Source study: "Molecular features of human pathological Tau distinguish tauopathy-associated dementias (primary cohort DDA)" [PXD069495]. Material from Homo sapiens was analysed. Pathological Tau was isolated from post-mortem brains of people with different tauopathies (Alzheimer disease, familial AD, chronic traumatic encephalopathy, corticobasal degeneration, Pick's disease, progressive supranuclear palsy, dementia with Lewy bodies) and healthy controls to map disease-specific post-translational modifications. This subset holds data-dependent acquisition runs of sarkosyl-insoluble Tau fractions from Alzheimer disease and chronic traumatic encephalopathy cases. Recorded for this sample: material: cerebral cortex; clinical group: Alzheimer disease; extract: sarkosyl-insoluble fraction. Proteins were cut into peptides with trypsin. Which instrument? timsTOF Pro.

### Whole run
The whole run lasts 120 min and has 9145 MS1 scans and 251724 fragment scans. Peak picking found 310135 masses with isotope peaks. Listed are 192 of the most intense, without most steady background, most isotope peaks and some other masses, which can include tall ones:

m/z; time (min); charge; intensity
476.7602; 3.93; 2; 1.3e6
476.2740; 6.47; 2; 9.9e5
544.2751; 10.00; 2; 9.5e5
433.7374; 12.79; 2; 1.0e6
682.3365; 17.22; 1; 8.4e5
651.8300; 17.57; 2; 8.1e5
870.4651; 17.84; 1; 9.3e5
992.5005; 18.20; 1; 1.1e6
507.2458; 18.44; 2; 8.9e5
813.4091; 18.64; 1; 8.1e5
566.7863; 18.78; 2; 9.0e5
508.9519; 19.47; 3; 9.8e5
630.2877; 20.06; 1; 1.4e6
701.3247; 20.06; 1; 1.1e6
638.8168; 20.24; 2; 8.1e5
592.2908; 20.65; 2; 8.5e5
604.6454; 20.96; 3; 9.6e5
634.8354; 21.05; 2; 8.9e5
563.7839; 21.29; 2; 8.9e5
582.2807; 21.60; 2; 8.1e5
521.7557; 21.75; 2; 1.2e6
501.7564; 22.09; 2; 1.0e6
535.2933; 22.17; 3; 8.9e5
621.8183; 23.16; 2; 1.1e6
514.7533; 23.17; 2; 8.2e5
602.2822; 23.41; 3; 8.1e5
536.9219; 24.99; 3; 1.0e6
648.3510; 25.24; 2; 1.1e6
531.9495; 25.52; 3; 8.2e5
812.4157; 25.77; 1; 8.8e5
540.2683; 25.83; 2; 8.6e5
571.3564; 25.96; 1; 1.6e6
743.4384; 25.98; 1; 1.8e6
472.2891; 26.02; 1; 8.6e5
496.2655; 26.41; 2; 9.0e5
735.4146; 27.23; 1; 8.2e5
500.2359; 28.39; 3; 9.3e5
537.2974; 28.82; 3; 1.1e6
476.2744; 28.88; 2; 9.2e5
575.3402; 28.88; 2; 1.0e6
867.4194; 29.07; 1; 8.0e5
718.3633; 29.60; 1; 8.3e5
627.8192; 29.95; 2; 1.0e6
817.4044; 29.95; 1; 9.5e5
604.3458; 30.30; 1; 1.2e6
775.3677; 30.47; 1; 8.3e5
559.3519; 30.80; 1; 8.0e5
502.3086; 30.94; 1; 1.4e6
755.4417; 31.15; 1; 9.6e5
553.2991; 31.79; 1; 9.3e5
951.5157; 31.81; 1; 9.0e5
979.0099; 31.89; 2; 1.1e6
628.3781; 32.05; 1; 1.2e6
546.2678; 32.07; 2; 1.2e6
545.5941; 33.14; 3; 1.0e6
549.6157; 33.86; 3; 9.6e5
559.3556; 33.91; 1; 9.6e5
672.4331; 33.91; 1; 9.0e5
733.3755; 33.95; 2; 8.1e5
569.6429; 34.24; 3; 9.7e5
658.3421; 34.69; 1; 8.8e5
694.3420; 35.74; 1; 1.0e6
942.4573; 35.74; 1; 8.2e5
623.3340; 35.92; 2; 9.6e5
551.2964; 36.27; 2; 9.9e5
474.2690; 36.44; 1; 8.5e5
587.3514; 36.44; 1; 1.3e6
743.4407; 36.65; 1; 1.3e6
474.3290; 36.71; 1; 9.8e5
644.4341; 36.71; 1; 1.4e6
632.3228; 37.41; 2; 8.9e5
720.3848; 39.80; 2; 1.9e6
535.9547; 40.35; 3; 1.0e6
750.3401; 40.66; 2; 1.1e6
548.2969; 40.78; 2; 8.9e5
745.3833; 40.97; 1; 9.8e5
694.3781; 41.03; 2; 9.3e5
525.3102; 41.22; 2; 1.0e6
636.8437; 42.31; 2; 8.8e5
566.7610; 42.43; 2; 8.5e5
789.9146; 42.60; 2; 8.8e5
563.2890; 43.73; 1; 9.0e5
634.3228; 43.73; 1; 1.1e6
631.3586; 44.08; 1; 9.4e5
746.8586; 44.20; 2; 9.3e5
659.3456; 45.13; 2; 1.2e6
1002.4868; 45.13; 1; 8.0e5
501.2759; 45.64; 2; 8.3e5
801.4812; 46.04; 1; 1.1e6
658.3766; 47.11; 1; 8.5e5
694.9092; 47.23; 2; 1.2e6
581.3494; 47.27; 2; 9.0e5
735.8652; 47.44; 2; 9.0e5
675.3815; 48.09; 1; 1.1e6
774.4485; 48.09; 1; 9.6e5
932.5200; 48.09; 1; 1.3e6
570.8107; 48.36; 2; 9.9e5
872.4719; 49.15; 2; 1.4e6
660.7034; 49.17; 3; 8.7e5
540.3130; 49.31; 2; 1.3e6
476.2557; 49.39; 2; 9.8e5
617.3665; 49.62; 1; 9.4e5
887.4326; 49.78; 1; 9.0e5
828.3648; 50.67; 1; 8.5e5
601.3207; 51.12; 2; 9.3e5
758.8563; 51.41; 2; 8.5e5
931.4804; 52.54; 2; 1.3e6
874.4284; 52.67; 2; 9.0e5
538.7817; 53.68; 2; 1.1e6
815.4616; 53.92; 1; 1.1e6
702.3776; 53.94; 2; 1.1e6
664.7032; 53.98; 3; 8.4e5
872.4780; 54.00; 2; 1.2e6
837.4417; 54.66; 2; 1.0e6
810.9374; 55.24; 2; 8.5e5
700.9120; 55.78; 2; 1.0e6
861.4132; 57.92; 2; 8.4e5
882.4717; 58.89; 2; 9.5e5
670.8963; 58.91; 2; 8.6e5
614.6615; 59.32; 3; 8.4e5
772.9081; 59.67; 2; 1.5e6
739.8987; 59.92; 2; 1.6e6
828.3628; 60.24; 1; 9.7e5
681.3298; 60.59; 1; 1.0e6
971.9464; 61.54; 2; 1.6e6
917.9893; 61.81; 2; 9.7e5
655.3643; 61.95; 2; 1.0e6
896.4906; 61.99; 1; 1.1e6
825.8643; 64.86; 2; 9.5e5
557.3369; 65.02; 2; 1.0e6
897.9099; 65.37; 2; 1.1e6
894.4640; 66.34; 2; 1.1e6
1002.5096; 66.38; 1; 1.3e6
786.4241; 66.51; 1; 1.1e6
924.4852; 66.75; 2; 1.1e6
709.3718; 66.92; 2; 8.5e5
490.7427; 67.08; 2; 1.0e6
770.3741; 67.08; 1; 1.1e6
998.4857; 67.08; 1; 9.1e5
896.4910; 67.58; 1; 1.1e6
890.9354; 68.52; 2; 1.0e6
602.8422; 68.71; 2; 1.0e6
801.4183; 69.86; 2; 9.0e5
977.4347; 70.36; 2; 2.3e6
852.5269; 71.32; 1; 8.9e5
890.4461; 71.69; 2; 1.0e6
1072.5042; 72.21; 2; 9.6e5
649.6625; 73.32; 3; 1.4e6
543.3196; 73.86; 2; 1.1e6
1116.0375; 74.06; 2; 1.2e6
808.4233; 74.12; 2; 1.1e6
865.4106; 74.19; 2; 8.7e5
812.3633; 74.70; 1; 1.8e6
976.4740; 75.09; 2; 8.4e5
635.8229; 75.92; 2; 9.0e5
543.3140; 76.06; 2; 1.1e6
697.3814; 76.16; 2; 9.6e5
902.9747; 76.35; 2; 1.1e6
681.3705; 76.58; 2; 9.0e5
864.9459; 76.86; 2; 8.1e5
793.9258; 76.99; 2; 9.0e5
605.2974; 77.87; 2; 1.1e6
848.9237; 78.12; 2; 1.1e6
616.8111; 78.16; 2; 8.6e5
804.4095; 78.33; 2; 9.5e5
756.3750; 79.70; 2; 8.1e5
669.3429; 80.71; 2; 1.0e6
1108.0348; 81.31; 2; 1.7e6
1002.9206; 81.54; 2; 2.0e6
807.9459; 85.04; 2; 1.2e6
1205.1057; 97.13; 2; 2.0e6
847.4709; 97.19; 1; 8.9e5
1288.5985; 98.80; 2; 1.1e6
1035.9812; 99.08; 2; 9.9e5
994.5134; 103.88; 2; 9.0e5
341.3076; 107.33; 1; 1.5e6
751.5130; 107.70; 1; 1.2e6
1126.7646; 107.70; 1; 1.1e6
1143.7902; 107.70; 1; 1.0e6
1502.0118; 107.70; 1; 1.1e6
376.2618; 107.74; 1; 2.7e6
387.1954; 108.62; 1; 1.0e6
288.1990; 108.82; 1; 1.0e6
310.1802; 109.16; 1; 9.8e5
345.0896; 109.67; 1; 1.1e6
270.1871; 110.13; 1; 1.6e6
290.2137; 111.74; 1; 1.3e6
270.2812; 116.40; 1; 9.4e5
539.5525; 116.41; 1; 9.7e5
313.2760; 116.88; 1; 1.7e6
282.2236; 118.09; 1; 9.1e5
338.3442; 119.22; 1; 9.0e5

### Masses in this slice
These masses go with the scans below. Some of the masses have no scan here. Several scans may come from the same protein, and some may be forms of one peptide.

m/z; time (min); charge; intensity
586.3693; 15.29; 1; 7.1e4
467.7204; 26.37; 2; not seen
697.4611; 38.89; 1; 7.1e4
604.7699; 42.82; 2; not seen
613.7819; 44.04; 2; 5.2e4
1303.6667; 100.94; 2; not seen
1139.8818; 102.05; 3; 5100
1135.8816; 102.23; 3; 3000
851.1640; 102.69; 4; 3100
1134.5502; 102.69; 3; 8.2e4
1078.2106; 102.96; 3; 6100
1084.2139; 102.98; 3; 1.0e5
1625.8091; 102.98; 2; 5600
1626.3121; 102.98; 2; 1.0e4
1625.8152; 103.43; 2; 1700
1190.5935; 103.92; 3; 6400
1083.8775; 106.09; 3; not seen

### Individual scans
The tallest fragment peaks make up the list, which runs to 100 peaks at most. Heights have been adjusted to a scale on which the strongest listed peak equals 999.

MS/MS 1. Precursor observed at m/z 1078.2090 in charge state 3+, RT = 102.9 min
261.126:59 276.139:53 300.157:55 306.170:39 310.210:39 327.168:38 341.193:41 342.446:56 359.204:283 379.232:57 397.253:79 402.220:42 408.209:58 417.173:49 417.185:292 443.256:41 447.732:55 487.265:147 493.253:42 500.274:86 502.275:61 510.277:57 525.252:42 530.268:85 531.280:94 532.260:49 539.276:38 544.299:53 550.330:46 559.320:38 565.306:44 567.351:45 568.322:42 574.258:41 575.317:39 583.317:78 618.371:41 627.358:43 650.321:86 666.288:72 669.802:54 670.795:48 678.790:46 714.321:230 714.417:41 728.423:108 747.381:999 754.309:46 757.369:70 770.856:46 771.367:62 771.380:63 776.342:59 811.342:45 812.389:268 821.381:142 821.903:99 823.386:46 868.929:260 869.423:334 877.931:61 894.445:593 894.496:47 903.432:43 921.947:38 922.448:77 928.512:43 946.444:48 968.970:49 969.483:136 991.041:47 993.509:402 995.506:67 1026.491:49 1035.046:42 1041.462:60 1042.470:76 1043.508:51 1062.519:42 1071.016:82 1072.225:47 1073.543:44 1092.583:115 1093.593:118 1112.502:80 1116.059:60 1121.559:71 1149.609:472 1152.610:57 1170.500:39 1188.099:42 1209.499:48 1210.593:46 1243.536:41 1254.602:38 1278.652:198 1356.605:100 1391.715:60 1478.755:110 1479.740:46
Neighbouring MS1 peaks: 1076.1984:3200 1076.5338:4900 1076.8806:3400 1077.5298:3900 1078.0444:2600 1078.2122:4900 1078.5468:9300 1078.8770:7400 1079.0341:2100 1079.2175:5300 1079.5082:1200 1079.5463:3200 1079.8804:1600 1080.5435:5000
Plausible peptides:
#1 C[+71.0371]ELIN[-17.0265]GIEDESVALTLSLEGVVFPYQPSR	70%
From: Hyaluronan and proteoglycan link protein 2 (HAPLN2, Q9GZV7), if the peptide is right
Matched peaks: y6 (747.381) | y7 (894.445) | y10 (1149.609) | y8 (993.509) | b3 (417.185) | y3 (359.204) | y11 (1278.652) | y4 (487.265) | y9 isotope (1093.593) | y9 (1092.583) | y13 (1478.755) | b12 (1356.605) | y5 (650.321) | b4 (530.268) | b9 isotope (1042.470) | b6-H2O (666.288) | y12 (1391.715) | b9 (1041.462) | internal PY (261.126) | internal GIE (300.157) | y7 2+ (447.732) | parent-H2O 3+ (1072.225) | y16-H2O 2+ (894.496) | y3-H2O (341.193) | b10 (1170.500) | y10 2+ (575.317)

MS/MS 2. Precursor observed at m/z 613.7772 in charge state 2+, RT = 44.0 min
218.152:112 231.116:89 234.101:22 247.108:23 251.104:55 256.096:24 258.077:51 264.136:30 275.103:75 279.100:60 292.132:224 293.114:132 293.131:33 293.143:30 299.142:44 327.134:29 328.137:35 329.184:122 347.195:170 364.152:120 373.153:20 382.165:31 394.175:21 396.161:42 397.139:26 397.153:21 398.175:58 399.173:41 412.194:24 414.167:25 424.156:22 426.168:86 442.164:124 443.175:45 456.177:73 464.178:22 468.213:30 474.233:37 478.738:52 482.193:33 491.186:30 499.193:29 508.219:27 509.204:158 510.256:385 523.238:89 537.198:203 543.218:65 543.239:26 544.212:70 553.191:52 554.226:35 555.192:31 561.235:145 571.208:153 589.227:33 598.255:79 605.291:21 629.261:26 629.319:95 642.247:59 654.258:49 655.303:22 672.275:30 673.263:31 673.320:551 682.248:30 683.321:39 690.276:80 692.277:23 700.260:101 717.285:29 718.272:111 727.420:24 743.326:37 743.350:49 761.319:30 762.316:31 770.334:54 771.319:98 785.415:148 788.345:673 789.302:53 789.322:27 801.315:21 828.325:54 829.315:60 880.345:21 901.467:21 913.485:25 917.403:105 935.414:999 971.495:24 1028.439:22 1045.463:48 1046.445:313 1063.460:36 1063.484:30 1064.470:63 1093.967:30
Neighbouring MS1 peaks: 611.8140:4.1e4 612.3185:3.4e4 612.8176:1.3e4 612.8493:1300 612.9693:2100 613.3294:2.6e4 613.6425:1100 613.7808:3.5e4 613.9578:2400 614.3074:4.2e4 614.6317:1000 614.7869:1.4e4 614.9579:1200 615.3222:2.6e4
Plausible peptides:
#1 YQFN[+0.9840]YYEAK	99%
From: Hyaluronan and proteoglycan link protein 2 (HAPLN2, Q9GZV7)
Matched peaks: y7 (935.414) | y6 (788.345) | y5 (673.320) | y4 (510.256) | y8-NH3 (1046.445) | b2 (292.132) | b4-NH3 (537.198) | y3 (347.195) | internal N[+0.9840]YYE (571.208) | internal YE (293.114) | internal N[+0.9840]YY (442.164) | y3-H2O (329.184) | internal YEA (364.152) | y2 (218.152) | y7-H2O (917.403) | b5-NH3 (700.260) | y6-NH3 (771.319) | y8-H2O 2+ (523.238) | internal FN[+0.9840]Y (426.168) | b2-NH3 (275.103) | internal YYE (456.177) | internal N[+0.9840]Y (279.100) | internal N[+0.9840]Y-CO (251.104) | y6-H2O (770.334) | y8-H2O (1045.463) | internal YY-CO (299.142) | b4 (554.226) | internal FN[+0.9840]YY (589.227) | y7 2+ (468.213) | a2 (264.136) | y8 (1063.484) | b5 (717.285) | internal YY (327.134) | y5-H2O (655.303) | b6 (880.345)

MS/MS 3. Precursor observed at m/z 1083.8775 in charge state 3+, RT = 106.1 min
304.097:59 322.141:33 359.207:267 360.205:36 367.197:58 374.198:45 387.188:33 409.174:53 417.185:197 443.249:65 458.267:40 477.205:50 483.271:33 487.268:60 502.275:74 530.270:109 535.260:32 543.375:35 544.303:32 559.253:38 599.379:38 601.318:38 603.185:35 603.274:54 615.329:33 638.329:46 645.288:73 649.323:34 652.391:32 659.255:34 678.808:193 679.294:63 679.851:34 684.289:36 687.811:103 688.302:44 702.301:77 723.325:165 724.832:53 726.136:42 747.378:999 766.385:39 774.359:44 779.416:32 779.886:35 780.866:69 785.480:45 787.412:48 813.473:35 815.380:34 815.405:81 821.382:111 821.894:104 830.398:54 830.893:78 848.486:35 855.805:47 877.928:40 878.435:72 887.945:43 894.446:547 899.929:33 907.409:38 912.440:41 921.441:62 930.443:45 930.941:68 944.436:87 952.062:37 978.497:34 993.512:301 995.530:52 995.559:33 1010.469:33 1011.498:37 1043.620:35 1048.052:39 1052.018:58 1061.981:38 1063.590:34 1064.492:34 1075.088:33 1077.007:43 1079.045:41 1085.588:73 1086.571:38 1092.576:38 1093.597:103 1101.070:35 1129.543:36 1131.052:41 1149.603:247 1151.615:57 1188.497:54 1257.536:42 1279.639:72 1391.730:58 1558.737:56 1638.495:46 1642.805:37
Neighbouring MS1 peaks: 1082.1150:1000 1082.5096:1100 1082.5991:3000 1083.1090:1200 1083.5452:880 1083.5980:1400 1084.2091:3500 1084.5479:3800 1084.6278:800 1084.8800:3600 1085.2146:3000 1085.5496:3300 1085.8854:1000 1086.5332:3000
Plausible peptides:
#1 C[+71.0371]ELINGIEDESVALTLSLEGVVFPYQPSR	90%
From: Hyaluronan and proteoglycan link protein 2 (HAPLN2, Q9GZV7)
Matched peaks: y6 (747.378) | y7 (894.446) | y8 (993.512) | y3 (359.207) | y10 (1149.603) | b3 (417.185) | b4 (530.270) | internal LSLE (443.249) | y4 (487.268) | b2 (304.097) | y12 (1391.730) | y14-H2O 2+ (787.412) | y6 2+ (374.198) | b11-NH3 (1257.536) | y9 (1092.576) | b6-NH3 (684.289) | internal ESVA (387.188)

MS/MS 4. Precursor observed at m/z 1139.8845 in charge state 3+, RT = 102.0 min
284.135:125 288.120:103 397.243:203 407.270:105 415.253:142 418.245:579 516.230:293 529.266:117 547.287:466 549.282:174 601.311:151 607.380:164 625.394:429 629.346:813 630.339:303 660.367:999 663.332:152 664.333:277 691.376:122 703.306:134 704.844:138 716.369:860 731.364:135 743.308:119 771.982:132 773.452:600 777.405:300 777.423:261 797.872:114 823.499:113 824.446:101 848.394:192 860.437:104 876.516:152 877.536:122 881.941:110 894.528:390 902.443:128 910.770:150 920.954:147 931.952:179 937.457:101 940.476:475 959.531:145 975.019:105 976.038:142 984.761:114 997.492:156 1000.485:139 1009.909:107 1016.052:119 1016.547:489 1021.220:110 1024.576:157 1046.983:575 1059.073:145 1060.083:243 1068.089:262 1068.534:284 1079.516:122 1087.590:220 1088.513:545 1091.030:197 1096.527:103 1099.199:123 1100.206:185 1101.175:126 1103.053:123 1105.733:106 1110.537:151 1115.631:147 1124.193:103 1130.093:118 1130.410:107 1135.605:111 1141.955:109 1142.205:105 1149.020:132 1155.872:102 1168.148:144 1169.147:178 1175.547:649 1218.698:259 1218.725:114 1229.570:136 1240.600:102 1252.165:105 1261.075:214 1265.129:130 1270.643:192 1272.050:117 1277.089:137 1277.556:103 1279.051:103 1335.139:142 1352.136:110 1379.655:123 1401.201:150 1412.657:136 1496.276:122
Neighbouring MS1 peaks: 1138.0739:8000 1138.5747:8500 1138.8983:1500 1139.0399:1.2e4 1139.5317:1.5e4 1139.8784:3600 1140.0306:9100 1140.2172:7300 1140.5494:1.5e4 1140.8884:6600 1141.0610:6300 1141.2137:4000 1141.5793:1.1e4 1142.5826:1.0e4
Plausible peptides:
#1 LATYSQLYQAWTEGLDW[+15.9949]C[+71.0371]NAGWLLEGSVR	60%
#2 LATYSQLYQAW[+15.9949]TEGLDWC[+71.0371]NAGWLLEGSVR	10%
From: Hyaluronan and proteoglycan link protein 2 (HAPLN2, Q9GZV7), if the peptide is right
Matched peaks, assuming the first: y6 (660.367) | y20 2+ (1175.547) | y7 (773.452) | y4 (418.245) | y18 2+ (1046.983) | y9 (1016.547) | b8 (940.476) | y5 (547.287) | b9 (1068.534) | b6 (664.333) | b7 (777.423) | y10 (1087.590) | y16 2+ (931.952) | y11 2+ (601.311) | y8 (959.531) | y5-H2O (529.266) | internal TEG (288.120)

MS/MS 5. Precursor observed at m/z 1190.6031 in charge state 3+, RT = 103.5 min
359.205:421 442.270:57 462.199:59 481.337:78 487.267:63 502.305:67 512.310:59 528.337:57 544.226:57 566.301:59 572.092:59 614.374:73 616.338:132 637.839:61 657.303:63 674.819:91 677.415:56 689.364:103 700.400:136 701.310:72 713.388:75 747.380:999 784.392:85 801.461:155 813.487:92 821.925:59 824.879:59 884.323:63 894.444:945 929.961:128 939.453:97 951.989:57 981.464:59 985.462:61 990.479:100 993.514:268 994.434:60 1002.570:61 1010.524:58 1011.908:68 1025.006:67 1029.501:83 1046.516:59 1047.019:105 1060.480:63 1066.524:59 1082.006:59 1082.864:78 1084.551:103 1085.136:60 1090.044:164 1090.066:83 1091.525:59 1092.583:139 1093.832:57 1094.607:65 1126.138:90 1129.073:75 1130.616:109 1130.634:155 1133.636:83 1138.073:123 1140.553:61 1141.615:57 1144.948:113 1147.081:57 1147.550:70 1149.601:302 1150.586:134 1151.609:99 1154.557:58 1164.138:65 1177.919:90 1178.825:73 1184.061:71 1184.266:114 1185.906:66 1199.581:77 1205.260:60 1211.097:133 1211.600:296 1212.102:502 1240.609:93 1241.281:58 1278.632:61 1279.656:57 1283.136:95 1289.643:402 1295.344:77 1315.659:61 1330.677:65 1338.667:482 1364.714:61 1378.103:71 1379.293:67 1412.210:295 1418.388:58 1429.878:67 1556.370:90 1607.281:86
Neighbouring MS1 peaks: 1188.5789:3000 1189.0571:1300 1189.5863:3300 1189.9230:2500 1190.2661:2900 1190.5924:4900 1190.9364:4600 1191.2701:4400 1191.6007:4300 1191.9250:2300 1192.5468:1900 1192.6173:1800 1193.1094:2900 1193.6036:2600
Compared with scan 3, the neutral mass is about 320.18 Da heavier. Recurring here: scan 3's y3, y4, y6, y7, y8, y9 and y10.
Plausible peptides:
#1 YRC[+71.0371]ELIN[+0.9840]GIEDESVALTLSLEGVVFPYQPSR	70%
From: Hyaluronan and proteoglycan link protein 2 (HAPLN2, Q9GZV7), if the peptide is right
Matched peaks: y6 (747.380) | y7 (894.444) | b21 2+ 2nd isotope (1212.102) | b24 2+ (1338.667) | y3 (359.205) | y10 (1149.601) | b21 2+ isotope (1211.600) | b25 2+ (1412.210) | y8 (993.514) | b19 2+ (1090.044) | y9 (1092.583) | b21 2+ (1211.097) | b20-NH3 2+ (1138.073) | b18 2+ isotope (1047.019) | b16 2+ (939.453) | y4 (487.267) | y11 (1278.632) | y10-H2O 2+ (566.301) | b17-NH3 2+ (981.464) | b18 2+ (1046.516)

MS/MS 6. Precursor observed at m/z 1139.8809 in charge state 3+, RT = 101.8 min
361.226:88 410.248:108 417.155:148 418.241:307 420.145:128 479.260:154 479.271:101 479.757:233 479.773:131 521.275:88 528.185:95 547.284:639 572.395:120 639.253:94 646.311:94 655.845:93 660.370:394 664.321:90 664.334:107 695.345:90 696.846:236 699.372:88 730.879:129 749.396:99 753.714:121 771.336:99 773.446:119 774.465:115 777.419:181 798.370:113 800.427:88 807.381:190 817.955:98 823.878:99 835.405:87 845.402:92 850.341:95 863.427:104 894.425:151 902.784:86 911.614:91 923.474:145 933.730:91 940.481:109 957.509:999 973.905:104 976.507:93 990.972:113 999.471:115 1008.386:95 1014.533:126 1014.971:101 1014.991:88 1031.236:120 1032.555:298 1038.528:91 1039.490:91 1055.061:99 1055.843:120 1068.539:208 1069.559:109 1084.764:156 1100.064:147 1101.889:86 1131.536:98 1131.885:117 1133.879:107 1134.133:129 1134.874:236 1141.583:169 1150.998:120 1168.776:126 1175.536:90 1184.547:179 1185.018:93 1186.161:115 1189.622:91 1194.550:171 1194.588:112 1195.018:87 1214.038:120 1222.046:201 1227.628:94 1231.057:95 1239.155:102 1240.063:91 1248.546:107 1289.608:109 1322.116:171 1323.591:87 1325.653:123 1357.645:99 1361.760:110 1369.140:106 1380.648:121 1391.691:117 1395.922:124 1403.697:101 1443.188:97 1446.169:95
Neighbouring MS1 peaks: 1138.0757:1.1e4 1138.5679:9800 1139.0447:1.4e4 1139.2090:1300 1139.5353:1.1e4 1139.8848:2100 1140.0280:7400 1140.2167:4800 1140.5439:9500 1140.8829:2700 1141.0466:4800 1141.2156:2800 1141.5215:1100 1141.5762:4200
Plausible peptides:
#1 LATYSQLYQAWTEGLDWC[+71.0371]NAGW[+15.9949]LLEGSVR	40%
From: Hyaluronan and proteoglycan link protein 2 (HAPLN2, Q9GZV7), if the peptide is right
Matched peaks: y8-H2O (957.509) | y5 (547.284) | y6 (660.370) | y4 (418.241) | y9 (1032.555) | y8-NH3 2+ (479.757) | b9 (1068.539) | b7 (777.419) | y8-H2O 2+ (479.260) | y15-H2O 2+ (894.425) | internal C[+71.0371]NAG (417.155) | y9-H2O (1014.533) | b11 (1325.653) | y7 (773.446) | y12 (1391.691) | b8 (940.481) | b6 (664.334) | parent-H2O 3+ (1133.879) | y23-NH3 2+ (1369.140) | y19-NH3 2+ (1131.536) | y21-NH3 2+ (1231.057) | b6-H2O (646.311) | y20 2+ (1175.536) | y3 (361.226)

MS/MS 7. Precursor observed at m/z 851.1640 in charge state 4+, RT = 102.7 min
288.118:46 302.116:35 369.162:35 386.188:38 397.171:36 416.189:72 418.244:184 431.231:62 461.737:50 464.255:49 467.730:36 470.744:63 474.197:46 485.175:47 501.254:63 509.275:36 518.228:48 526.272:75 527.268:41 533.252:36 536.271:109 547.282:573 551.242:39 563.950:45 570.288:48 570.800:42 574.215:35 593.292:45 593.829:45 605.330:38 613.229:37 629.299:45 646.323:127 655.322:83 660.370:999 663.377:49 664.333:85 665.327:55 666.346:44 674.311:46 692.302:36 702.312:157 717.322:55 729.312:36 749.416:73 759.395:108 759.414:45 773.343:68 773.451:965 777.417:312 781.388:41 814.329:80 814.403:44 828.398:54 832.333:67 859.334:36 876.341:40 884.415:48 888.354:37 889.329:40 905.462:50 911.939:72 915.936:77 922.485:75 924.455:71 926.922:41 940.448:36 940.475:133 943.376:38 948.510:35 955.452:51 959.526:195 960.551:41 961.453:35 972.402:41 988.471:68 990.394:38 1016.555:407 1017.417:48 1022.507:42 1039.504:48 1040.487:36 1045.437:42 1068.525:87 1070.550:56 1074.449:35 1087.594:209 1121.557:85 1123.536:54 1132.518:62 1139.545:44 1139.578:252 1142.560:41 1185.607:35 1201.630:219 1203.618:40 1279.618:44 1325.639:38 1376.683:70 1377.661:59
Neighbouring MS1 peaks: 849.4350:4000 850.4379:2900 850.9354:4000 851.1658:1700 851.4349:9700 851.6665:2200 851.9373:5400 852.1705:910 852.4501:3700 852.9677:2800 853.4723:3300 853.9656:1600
Plausible peptides:
#1 LATYSQLYQAWTEGLDWC[+71.0371]NAGWLLEGSVR	99%
From: Hyaluronan and proteoglycan link protein 2 (HAPLN2, Q9GZV7)
Matched peaks: y6 (660.370) | y7 (773.451) | y5 (547.282) | y9 (1016.555) | b7 (777.417) | b10 (1139.578) | y11 (1201.630) | y10 (1087.594) | y8 (959.526) | y4 (418.244) | b8 (940.475) | b6-H2O (646.323) | b5 (536.271) | b7-H2O (759.395) | b9 (1068.525) | b6 (664.333) | b10-H2O (1121.557) | b8-H2O (922.485) | a7 (749.416) | y17 2+ (988.471) | b4-H2O (431.231) | y10-NH3 (1070.550) | y19-NH3 2+ (1123.536) | internal TEG (288.118) | internal WTEG (474.197) | y13 2+ (781.388) | b11 (1325.639) | internal DW (302.116)

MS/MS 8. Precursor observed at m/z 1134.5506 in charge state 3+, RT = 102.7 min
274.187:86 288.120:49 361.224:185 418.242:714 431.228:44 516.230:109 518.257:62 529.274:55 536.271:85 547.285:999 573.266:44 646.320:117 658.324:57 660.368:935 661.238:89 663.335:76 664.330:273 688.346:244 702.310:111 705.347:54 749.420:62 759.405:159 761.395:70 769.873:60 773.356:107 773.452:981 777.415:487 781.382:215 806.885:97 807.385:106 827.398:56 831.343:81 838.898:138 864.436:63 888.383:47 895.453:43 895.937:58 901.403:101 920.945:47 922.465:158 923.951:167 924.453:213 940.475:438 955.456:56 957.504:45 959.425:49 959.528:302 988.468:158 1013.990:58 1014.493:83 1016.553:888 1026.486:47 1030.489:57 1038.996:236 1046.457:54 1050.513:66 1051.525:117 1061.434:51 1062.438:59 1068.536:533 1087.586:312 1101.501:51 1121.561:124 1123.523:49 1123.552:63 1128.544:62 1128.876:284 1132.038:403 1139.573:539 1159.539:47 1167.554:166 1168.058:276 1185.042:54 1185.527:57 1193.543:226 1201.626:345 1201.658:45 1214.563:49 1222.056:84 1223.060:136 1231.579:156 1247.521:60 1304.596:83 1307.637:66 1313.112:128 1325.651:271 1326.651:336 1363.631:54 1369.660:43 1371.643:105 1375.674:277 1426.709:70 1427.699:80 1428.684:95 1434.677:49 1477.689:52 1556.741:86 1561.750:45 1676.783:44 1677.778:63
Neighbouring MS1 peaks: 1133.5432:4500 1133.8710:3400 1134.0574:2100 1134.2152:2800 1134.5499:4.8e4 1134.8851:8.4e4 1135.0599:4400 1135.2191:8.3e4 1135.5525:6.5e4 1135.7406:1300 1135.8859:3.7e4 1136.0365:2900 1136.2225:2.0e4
Same neutral mass as scan 7, in a different charge state and at about the same time. Recurring here: scan 7's y6, y7, y8, y9, y10, y11, y13 2+ and y17 2+.
Plausible peptides:
#1 LATYSQLYQAWTEGLDWC[+71.0371]NAGWLLEGSVR	99%
From: Hyaluronan and proteoglycan link protein 2 (HAPLN2, Q9GZV7)
Matched peaks: y5 (547.285) | y7 (773.452) | y6 (660.368) | y9 (1016.553) | y4 (418.242) | b10 (1139.573) | b9 (1068.536) | b7 (777.415) | b8 (940.475) | y19 2+ (1132.038) | y11 (1201.626) | b11 isotope (1326.651) | y10 (1087.586) | y8 (959.528) | parent-NH3 3+ (1128.876) | y12 (1375.674) | y20 2+ isotope (1168.058) | b6 (664.330) | b11 (1325.651) | y12 2+ (688.346) | y18 2+ (1038.996) | y13 2+ (781.382) | y16 2+ isotope (924.453) | y3 (361.224) | y16 2+ (923.951) | y20 2+ (1167.554) | b7-H2O (759.405) | b8-H2O (922.465) | y17 2+ (988.468) | y21 2+ (1231.579) | y14 2+ (838.898) | y21-NH3 2+ (1223.060) | y22 2+ (1313.112) | b10-H2O (1121.561) | b6-H2O (646.320) | y2 (274.187) | b5 (536.271) | y22-NH3 2+ (1304.596) | b12 (1426.709) | b11-H2O (1307.637) | b9-H2O (1050.513) | y14 isotope (1677.778) | a7 (749.420) | b5-H2O (518.257) | parent-H2O 3+ (1128.544) | y18-NH3 2+ (1030.489) | y5-H2O (529.274) | y19-NH3 2+ (1123.523) | internal TEG (288.120) | y13 (1561.750) | y14 (1676.783) | b4-H2O (431.228) | y23 2+ (1369.660)

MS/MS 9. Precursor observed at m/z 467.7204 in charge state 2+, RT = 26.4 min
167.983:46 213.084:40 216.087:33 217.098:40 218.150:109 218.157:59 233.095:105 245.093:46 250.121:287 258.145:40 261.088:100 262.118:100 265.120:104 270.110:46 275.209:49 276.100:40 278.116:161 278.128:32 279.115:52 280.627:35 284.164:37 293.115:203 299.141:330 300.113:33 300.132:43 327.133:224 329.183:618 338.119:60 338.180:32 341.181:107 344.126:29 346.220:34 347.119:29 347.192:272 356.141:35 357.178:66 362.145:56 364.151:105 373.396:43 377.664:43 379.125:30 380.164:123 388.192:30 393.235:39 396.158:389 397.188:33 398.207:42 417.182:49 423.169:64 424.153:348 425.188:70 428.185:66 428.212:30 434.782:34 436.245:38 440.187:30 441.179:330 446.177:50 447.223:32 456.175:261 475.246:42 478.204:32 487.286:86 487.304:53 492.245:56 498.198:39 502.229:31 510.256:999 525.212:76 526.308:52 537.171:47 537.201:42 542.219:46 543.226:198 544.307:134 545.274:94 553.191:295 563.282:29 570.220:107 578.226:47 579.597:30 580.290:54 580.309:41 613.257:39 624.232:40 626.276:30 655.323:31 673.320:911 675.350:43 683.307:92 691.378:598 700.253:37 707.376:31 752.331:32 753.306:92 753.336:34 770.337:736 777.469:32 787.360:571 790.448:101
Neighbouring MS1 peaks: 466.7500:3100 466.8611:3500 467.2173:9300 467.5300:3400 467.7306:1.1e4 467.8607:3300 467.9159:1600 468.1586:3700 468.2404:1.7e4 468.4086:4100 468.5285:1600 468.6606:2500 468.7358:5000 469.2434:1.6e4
Compared with scan 2, this peptide measures about 292.11 Da lighter. The peaks in common include that scan's y2, y3, y4 and y5. Moved by the same mass: scan 2's b4 to 262.118 (b2 here).
Plausible peptides:
#1 FNYYEAK	95%
From: Hyaluronan and proteoglycan link protein 2 (HAPLN2, Q9GZV7)
Matched peaks: y4 (510.256) | y5 (673.320) | y6-NH3 (770.337) | y3-H2O (329.183) | y6 (787.360) | internal NYY (441.179) | y3 (347.192) | internal YYE (456.175) | y2 (218.150) | internal NYYE (570.220) | internal YEA (364.151) | b2 (262.118) | b3 (425.188) | y4-H2O (492.245) | b2-NH3 (245.093) | b5-NH3 (700.253) | a3 (397.188)

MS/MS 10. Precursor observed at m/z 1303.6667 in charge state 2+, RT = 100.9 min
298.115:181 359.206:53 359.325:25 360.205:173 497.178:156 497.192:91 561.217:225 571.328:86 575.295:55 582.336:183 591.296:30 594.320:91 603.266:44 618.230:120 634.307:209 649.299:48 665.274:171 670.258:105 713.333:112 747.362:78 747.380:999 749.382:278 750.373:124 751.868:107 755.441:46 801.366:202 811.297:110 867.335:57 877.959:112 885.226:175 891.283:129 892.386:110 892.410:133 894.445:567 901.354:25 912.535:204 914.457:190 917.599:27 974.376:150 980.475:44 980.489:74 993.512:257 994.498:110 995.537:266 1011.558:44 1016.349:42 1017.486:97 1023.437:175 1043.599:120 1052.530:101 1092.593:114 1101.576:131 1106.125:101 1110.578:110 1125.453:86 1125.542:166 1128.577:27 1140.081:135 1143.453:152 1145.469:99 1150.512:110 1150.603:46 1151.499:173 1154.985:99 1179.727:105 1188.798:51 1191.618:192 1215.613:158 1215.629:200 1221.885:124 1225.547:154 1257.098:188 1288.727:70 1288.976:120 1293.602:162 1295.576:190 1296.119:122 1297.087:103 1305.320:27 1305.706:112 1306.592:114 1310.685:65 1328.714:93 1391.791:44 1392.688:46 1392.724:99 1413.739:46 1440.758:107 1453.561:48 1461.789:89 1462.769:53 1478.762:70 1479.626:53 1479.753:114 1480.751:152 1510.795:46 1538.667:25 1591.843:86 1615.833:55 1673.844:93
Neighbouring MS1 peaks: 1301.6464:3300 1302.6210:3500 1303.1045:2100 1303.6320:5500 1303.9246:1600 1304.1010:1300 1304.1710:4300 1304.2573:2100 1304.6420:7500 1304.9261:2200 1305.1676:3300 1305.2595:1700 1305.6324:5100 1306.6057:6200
Against scan 3, this peptide measures about 643.29 Da lighter. Shared peaks include that scan's y3, y6, y7, y8 and y9.
Plausible peptides:
#1 GIEDESVALTLSLEGVVFPYQPSR	90%
From: Hyaluronan and proteoglycan link protein 2 (HAPLN2, Q9GZV7)
Matched peaks: y6 (747.380) | y7 (894.445) | y8 (993.512) | b8 (801.366) | b9 (914.457) | b12 (1215.613) | y13 2nd isotope (1480.751) | y9 (1092.593) | y13 isotope (1479.753) | b11-H2O (1110.578) | b13 (1328.714) | y14 (1591.843) | y13 (1478.762) | b13-H2O (1310.685) | y3 (359.206) | b11 (1128.577)

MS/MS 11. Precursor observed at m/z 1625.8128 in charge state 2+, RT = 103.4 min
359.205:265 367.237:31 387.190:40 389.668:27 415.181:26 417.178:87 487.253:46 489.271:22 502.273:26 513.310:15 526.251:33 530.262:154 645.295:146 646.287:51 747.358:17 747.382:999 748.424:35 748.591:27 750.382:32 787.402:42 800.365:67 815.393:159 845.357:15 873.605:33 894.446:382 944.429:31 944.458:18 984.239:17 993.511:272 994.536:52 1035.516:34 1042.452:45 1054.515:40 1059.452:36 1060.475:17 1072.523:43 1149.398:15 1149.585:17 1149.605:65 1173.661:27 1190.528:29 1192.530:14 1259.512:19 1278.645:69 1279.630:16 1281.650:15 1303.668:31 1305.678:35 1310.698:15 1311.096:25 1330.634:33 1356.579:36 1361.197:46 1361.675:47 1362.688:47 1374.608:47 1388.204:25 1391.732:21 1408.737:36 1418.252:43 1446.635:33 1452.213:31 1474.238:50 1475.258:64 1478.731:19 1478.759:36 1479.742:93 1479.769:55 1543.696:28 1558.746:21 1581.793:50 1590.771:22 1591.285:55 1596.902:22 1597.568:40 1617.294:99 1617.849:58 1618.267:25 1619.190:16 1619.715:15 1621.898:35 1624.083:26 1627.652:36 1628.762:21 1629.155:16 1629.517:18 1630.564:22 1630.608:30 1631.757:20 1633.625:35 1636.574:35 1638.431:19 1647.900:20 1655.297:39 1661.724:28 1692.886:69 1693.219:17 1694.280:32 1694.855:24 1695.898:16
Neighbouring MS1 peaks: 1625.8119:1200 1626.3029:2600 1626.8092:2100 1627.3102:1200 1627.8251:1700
Against scan 3, the neutral mass is about 1.00 Da heavier. Shared peaks include that scan's b3, b4, y3, y6, y7, y8, y10 and y12.
Plausible peptides:
#1 C[+71.0371]ELIN[+0.9840]GIEDESVALTLSLEGVVFPYQPSR	99%
From: Hyaluronan and proteoglycan link protein 2 (HAPLN2, Q9GZV7)
Matched peaks: y6 (747.382) | y7 (894.446) | y8 (993.511) | y3 (359.205) | b7 (815.393) | b4 (530.262) | b5 (645.295) | parent-NH3 2+ (1617.294) | b3 (417.178) | y15 (1692.886) | y11 (1278.645) | y10 (1149.605) | y13 isotope (1479.769) | b12 (1374.608) | y25 2+ (1361.197) | y4 (487.253) | b9-NH3 (1042.452) | a7 (787.402) | internal ESVA (387.190) | b12-H2O (1356.579) | b9 (1059.452) | y26-H2O 2+ (1408.737) | y13 (1478.759) | b8 (944.429) | y24 2+ (1303.668) | internal N[+0.9840]GIE (415.181) | y12 (1391.732) | b14 (1558.746)

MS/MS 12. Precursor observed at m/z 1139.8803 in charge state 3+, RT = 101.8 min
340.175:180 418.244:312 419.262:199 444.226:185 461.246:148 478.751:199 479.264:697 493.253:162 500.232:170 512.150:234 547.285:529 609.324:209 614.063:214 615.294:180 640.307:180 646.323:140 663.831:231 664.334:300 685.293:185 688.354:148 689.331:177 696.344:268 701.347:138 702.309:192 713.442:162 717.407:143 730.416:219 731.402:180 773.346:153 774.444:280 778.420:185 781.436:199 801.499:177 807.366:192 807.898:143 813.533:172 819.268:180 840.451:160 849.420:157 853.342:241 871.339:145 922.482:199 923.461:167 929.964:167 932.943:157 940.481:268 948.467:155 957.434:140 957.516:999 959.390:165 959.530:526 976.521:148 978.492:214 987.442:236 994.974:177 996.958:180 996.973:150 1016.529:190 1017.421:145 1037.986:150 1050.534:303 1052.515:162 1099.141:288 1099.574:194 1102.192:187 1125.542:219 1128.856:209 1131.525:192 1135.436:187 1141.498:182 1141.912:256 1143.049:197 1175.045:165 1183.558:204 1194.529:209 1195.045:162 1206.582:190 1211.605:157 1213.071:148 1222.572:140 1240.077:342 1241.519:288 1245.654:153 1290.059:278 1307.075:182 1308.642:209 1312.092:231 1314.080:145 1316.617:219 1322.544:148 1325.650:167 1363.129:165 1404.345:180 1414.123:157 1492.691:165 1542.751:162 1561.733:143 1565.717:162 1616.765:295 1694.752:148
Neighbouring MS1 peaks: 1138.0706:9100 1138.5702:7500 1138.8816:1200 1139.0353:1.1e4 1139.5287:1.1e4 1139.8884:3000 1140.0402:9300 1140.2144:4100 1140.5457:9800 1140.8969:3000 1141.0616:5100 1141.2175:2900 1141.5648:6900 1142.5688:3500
Plausible peptides:
#1 LATYSQLYQAWTEGLDW[+15.9949]C[+71.0371]NAGWLLEGSVR	25%
#2 LATYSQLYQAW[+15.9949]TEGLDWC[+71.0371]NAGWLLEGSVR	10%
From: Hyaluronan and proteoglycan link protein 2 (HAPLN2, Q9GZV7), if the peptide is right
Matched peaks, assuming the first: y5 (547.285) | y8 (959.530) | y4 (418.244) | b9-H2O (1050.534) | b6 (664.334) | b8 (940.481) | y22-H2O 2+ (1312.092) | b11-NH3 (1308.642) | b8-H2O (922.482) | y19-NH3 2+ (1131.525) | y28 3+ (1102.192) | b8-NH3 (923.461) | b11 (1325.650) | y18-H2O 2+ (1037.986) | y12 2+ (688.354) | b6-H2O (646.323)

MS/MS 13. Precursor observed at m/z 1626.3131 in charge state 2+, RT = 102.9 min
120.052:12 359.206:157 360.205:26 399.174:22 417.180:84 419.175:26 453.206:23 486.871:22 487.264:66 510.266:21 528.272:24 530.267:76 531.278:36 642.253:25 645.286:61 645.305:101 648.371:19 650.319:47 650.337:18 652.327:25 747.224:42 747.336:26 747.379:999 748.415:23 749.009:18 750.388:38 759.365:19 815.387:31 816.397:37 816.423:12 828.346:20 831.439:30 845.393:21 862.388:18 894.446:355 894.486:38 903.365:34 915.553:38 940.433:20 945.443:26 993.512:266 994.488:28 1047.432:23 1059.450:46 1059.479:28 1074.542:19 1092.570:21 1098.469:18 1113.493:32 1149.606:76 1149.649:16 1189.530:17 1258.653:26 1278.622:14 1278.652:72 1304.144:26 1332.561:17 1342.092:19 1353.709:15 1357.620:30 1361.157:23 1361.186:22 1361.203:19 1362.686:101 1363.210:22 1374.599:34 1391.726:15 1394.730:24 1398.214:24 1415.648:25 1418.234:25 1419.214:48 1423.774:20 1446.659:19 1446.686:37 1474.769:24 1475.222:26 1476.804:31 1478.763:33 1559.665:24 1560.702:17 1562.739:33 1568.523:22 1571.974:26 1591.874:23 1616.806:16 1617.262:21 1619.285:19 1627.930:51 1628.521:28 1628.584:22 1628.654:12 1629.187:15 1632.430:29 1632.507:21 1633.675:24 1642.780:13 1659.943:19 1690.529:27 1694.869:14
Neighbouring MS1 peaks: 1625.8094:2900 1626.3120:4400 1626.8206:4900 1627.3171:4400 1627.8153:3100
Plausible peptides:
#1 C[+71.0371]ELIN[+0.9840]GIEDESVALTLSLEGVVFPYQPSR as its M+1 isotope	90%
From: Hyaluronan and proteoglycan link protein 2 (HAPLN2, Q9GZV7)
Matched peaks: y6 (747.379) | y7 (894.446) | y8 (993.512) | y3 (359.206) | b3 (417.180) | b4 (530.267) | y10 (1149.606) | y11 (1278.652) | y4 (487.264) | b5 (645.286) | y5 (650.319) | y16-H2O 2+ (894.486) | b7 isotope (816.397) | b12 (1374.599) | y13 (1478.763) | b7 (815.387) | b9 (1059.479) | y14 (1591.874) | y25 2+ (1361.186) | b3-H2O (399.174) | y9 (1092.570) | parent-H2O 2+ (1616.806) | y12 (1391.726) | b15-NH3 (1642.780)

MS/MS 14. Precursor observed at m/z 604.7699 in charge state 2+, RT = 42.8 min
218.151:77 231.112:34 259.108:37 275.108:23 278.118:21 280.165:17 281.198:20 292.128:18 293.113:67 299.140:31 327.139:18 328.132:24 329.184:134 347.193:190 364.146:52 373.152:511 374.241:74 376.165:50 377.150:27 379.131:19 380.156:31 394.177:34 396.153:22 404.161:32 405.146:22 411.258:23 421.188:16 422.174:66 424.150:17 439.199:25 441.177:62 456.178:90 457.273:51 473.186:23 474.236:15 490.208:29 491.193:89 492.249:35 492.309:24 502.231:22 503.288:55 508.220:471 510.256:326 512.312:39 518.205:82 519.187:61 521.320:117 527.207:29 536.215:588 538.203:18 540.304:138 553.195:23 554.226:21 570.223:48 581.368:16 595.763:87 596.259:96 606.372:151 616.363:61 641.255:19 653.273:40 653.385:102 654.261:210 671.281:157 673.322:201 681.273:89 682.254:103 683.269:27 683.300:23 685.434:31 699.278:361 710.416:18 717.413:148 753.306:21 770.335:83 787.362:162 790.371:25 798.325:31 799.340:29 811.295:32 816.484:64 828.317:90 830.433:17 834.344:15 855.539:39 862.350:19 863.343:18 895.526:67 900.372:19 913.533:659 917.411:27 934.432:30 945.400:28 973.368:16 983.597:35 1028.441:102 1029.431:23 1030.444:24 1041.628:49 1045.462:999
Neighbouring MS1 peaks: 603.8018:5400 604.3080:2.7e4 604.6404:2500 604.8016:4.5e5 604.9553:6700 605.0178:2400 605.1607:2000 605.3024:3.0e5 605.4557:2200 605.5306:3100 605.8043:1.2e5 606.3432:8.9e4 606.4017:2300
Compared with scan 2, this peptide measures about 18.01 Da lighter. Shared peaks include scan 2's y2, y3, y4 and y5. Moved by the same mass: that scan's b4 to 536.215, b5 to 699.278, b6 to 862.350, y8 to 1045.462.
Plausible peptides:
#1 YQ[-17.0265]FNYYEAK	55%
#2 YQFN[-17.0265]YYEAK	15%
From: Hyaluronan and proteoglycan link protein 2 (HAPLN2, Q9GZV7), if the peptide is right
Matched peaks, assuming the first: y8 (1045.462) | b4 (536.215) | internal Q[-17.0265]FN (373.152) | a4 (508.220) | b5 (699.278) | y4 (510.256) | y5 (673.322) | y3 (347.193) | y6 (787.362) | a5 (671.281) | y3-H2O (329.184) | b5-NH3 (682.254) | y8-NH3 (1028.441) | parent-NH3 2+ (596.259) | internal YYE (456.178) | b5-H2O (681.273) | parent-H2O 2+ (595.763) | y6-NH3 (770.335) | b4-H2O (518.205) | y2 (218.151) | internal YE (293.113) | b3 (422.174) | internal NYY (441.177) | b4-NH3 (519.187) | internal NYYE (570.223) | internal Q[-17.0265]F (259.108) | y4-H2O (492.249) | internal Q[-17.0265]F-CO (231.112) | b3-H2O (404.161) | y7 (934.432) | y7-NH3 (917.411) | b2 (275.108) | b3-NH3 (405.146) | b6 (862.350) | b7-H2O (973.368) | a6 (834.344)

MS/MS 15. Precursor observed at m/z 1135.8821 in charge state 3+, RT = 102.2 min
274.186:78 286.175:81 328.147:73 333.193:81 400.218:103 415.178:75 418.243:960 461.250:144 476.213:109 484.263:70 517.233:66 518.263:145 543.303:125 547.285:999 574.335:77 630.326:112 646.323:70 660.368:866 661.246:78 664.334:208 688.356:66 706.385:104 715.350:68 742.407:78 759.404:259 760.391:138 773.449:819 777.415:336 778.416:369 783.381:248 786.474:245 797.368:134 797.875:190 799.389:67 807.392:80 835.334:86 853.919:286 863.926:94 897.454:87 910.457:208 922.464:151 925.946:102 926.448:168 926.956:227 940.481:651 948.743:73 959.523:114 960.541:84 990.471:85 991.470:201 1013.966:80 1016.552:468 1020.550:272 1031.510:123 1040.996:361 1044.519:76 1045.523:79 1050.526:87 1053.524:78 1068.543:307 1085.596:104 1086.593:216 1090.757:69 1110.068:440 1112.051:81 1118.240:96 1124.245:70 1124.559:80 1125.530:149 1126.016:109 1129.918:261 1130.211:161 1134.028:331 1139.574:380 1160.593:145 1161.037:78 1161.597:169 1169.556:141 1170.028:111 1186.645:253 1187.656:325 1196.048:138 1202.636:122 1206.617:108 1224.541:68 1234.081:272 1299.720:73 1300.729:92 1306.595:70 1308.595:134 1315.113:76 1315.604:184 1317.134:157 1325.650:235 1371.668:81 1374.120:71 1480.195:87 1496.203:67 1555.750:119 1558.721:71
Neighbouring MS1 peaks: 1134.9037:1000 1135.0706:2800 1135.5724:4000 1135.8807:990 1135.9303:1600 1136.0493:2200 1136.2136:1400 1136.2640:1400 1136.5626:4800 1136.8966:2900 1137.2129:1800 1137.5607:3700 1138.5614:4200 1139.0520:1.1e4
Against scan 8, the neutral mass is about 3.99 Da heavier. The peaks in common include that scan's y2, y4, y5, y6, y7, y8, y9 and y12 2+. Shifted by that mass, divided by the ion's charge: that scan's y13 2+ to 783.381, y16 2+ to 925.946, y17 2+ to 990.471, y18 2+ to 1040.996, y19 2+ to 1134.028.
Plausible peptides:
#1 LATYSQLYQAWTEGLDW[+3.9949]C[+71.0371]NAGWLLEGSVR	85%
From: Hyaluronan and proteoglycan link protein 2 (HAPLN2, Q9GZV7)
Matched peaks: y5 (547.285) | y4 (418.243) | y6 (660.368) | y7 (773.449) | b8 (940.481) | y9 (1016.552) | b10 (1139.574) | y18 2+ (1040.996) | b7 (777.415) | y19 2+ (1134.028) | b9 (1068.543) | b7-H2O (759.404) | y13 2+ (783.381) | b11 (1325.650) | y16 2+ 2nd isotope (926.956) | b6 (664.334) | y22 2+ isotope (1315.604) | y16 2+ isotope (926.448) | parent-NH3 3+ (1130.211) | b8-H2O (922.464) | y19-NH3 2+ (1125.530) | b5-H2O (518.263) | y20 2+ (1169.556) | b7-NH3 (760.391) | b13 (1555.750) | y8 (959.523) | internal GLDW[+3.9949] (476.213) | y16 2+ (925.946) | b9-H2O (1050.526) | y17 2+ (990.471) | b3 (286.175) | y23 2+ (1371.668) | y2 (274.186) | y20-NH3 2+ (1161.037) | y22 2+ (1315.113) | b6-H2O (646.323) | y22-NH3 2+ (1306.595) | y12 2+ (688.356)

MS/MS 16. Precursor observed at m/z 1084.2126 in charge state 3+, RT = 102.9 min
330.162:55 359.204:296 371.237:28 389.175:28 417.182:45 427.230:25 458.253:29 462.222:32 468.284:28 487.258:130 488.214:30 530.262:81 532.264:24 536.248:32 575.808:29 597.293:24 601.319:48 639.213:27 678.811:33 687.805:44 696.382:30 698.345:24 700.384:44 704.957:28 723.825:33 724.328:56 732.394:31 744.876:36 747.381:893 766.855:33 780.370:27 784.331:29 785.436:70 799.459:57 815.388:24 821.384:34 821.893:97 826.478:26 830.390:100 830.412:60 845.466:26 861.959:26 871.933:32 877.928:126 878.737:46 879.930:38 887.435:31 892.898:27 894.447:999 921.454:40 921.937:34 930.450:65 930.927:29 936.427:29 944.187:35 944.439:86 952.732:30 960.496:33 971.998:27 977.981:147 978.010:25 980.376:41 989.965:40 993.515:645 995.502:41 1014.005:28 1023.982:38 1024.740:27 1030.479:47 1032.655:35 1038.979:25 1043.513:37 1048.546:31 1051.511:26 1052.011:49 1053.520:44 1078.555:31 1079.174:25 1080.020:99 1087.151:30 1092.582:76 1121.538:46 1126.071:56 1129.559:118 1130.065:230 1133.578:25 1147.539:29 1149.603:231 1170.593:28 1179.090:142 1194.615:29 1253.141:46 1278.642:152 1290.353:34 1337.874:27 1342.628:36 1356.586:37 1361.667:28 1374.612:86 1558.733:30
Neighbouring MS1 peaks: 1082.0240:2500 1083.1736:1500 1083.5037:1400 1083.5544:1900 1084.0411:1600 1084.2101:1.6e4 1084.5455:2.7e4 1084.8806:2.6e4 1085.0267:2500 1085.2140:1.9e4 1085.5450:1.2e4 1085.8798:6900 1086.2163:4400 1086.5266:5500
Same neutral mass as scan 11, in a different charge state. Recurring here: that scan's b14, y3, y4, y6, y7, y8, y10 and y11.
Plausible peptides:
#1 C[+71.0371]ELIN[+0.9840]GIEDESVALTLSLEGVVFPYQPSR	95%
From: Hyaluronan and proteoglycan link protein 2 (HAPLN2, Q9GZV7)
Matched peaks: y7 (894.447) | y6 (747.381) | y8 (993.515) | y3 (359.204) | y10 (1149.603) | y11 (1278.642) | y4 (487.258) | b8 (944.439) | b12 (1374.612) | b4 (530.262) | y9 (1092.582) | b3 (417.182) | b12-H2O (1356.586) | internal FPYQ (536.248) | b14 (1558.733) | b7 (815.388)

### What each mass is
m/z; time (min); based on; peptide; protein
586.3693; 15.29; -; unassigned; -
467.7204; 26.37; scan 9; FNYYEAK; HAPLN2
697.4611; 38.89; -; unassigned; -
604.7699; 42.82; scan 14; YQ[-17.0265]FNYYEAK (uncertain); HAPLN2, if the peptide is right
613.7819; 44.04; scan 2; YQFN[+0.9840]YYEAK; HAPLN2
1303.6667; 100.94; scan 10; GIEDESVALTLSLEGVVFPYQPSR; HAPLN2
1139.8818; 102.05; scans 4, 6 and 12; LATYSQLYQAWTEGLDW[+15.9949]C[+71.0371]NAGWLLEGSVR (uncertain); HAPLN2, if the peptide is right
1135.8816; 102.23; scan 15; LATYSQLYQAWTEGLDW[+3.9949]C[+71.0371]NAGWLLEGSVR; HAPLN2
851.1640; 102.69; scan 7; LATYSQLYQAWTEGLDWC[+71.0371]NAGWLLEGSVR; HAPLN2
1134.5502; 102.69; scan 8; LATYSQLYQAWTEGLDWC[+71.0371]NAGWLLEGSVR; HAPLN2
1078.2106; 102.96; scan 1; C[+71.0371]ELIN[-17.0265]GIEDESVALTLSLEGVVFPYQPSR (uncertain); HAPLN2, if the peptide is right
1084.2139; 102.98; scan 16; C[+71.0371]ELIN[+0.9840]GIEDESVALTLSLEGVVFPYQPSR; HAPLN2
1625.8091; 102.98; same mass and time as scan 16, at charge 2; C[+71.0371]ELIN[+0.9840]GIEDESVALTLSLEGVVFPYQPSR; HAPLN2
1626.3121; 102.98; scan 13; C[+71.0371]ELIN[+0.9840]GIEDESVALTLSLEGVVFPYQPSR as its M+1 isotope; HAPLN2
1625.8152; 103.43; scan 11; C[+71.0371]ELIN[+0.9840]GIEDESVALTLSLEGVVFPYQPSR; HAPLN2
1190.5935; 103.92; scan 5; YRC[+71.0371]ELIN[+0.9840]GIEDESVALTLSLEGVVFPYQPSR (uncertain); HAPLN2, if the peptide is right
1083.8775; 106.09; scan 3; C[+71.0371]ELINGIEDESVALTLSLEGVVFPYQPSR; HAPLN2

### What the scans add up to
- Scans 2, 3, 7, 8, 9, 10, 11, 13, 15 and 16: 5 peptides of Hyaluronan and proteoglycan link protein 2 (HAPLN2, Q9GZV7). These scans cover residues 128-156, 159-167 and 177-205 of its 340 residues. Scans 1, 4, 5, 6, 12 and 14 may belong here too.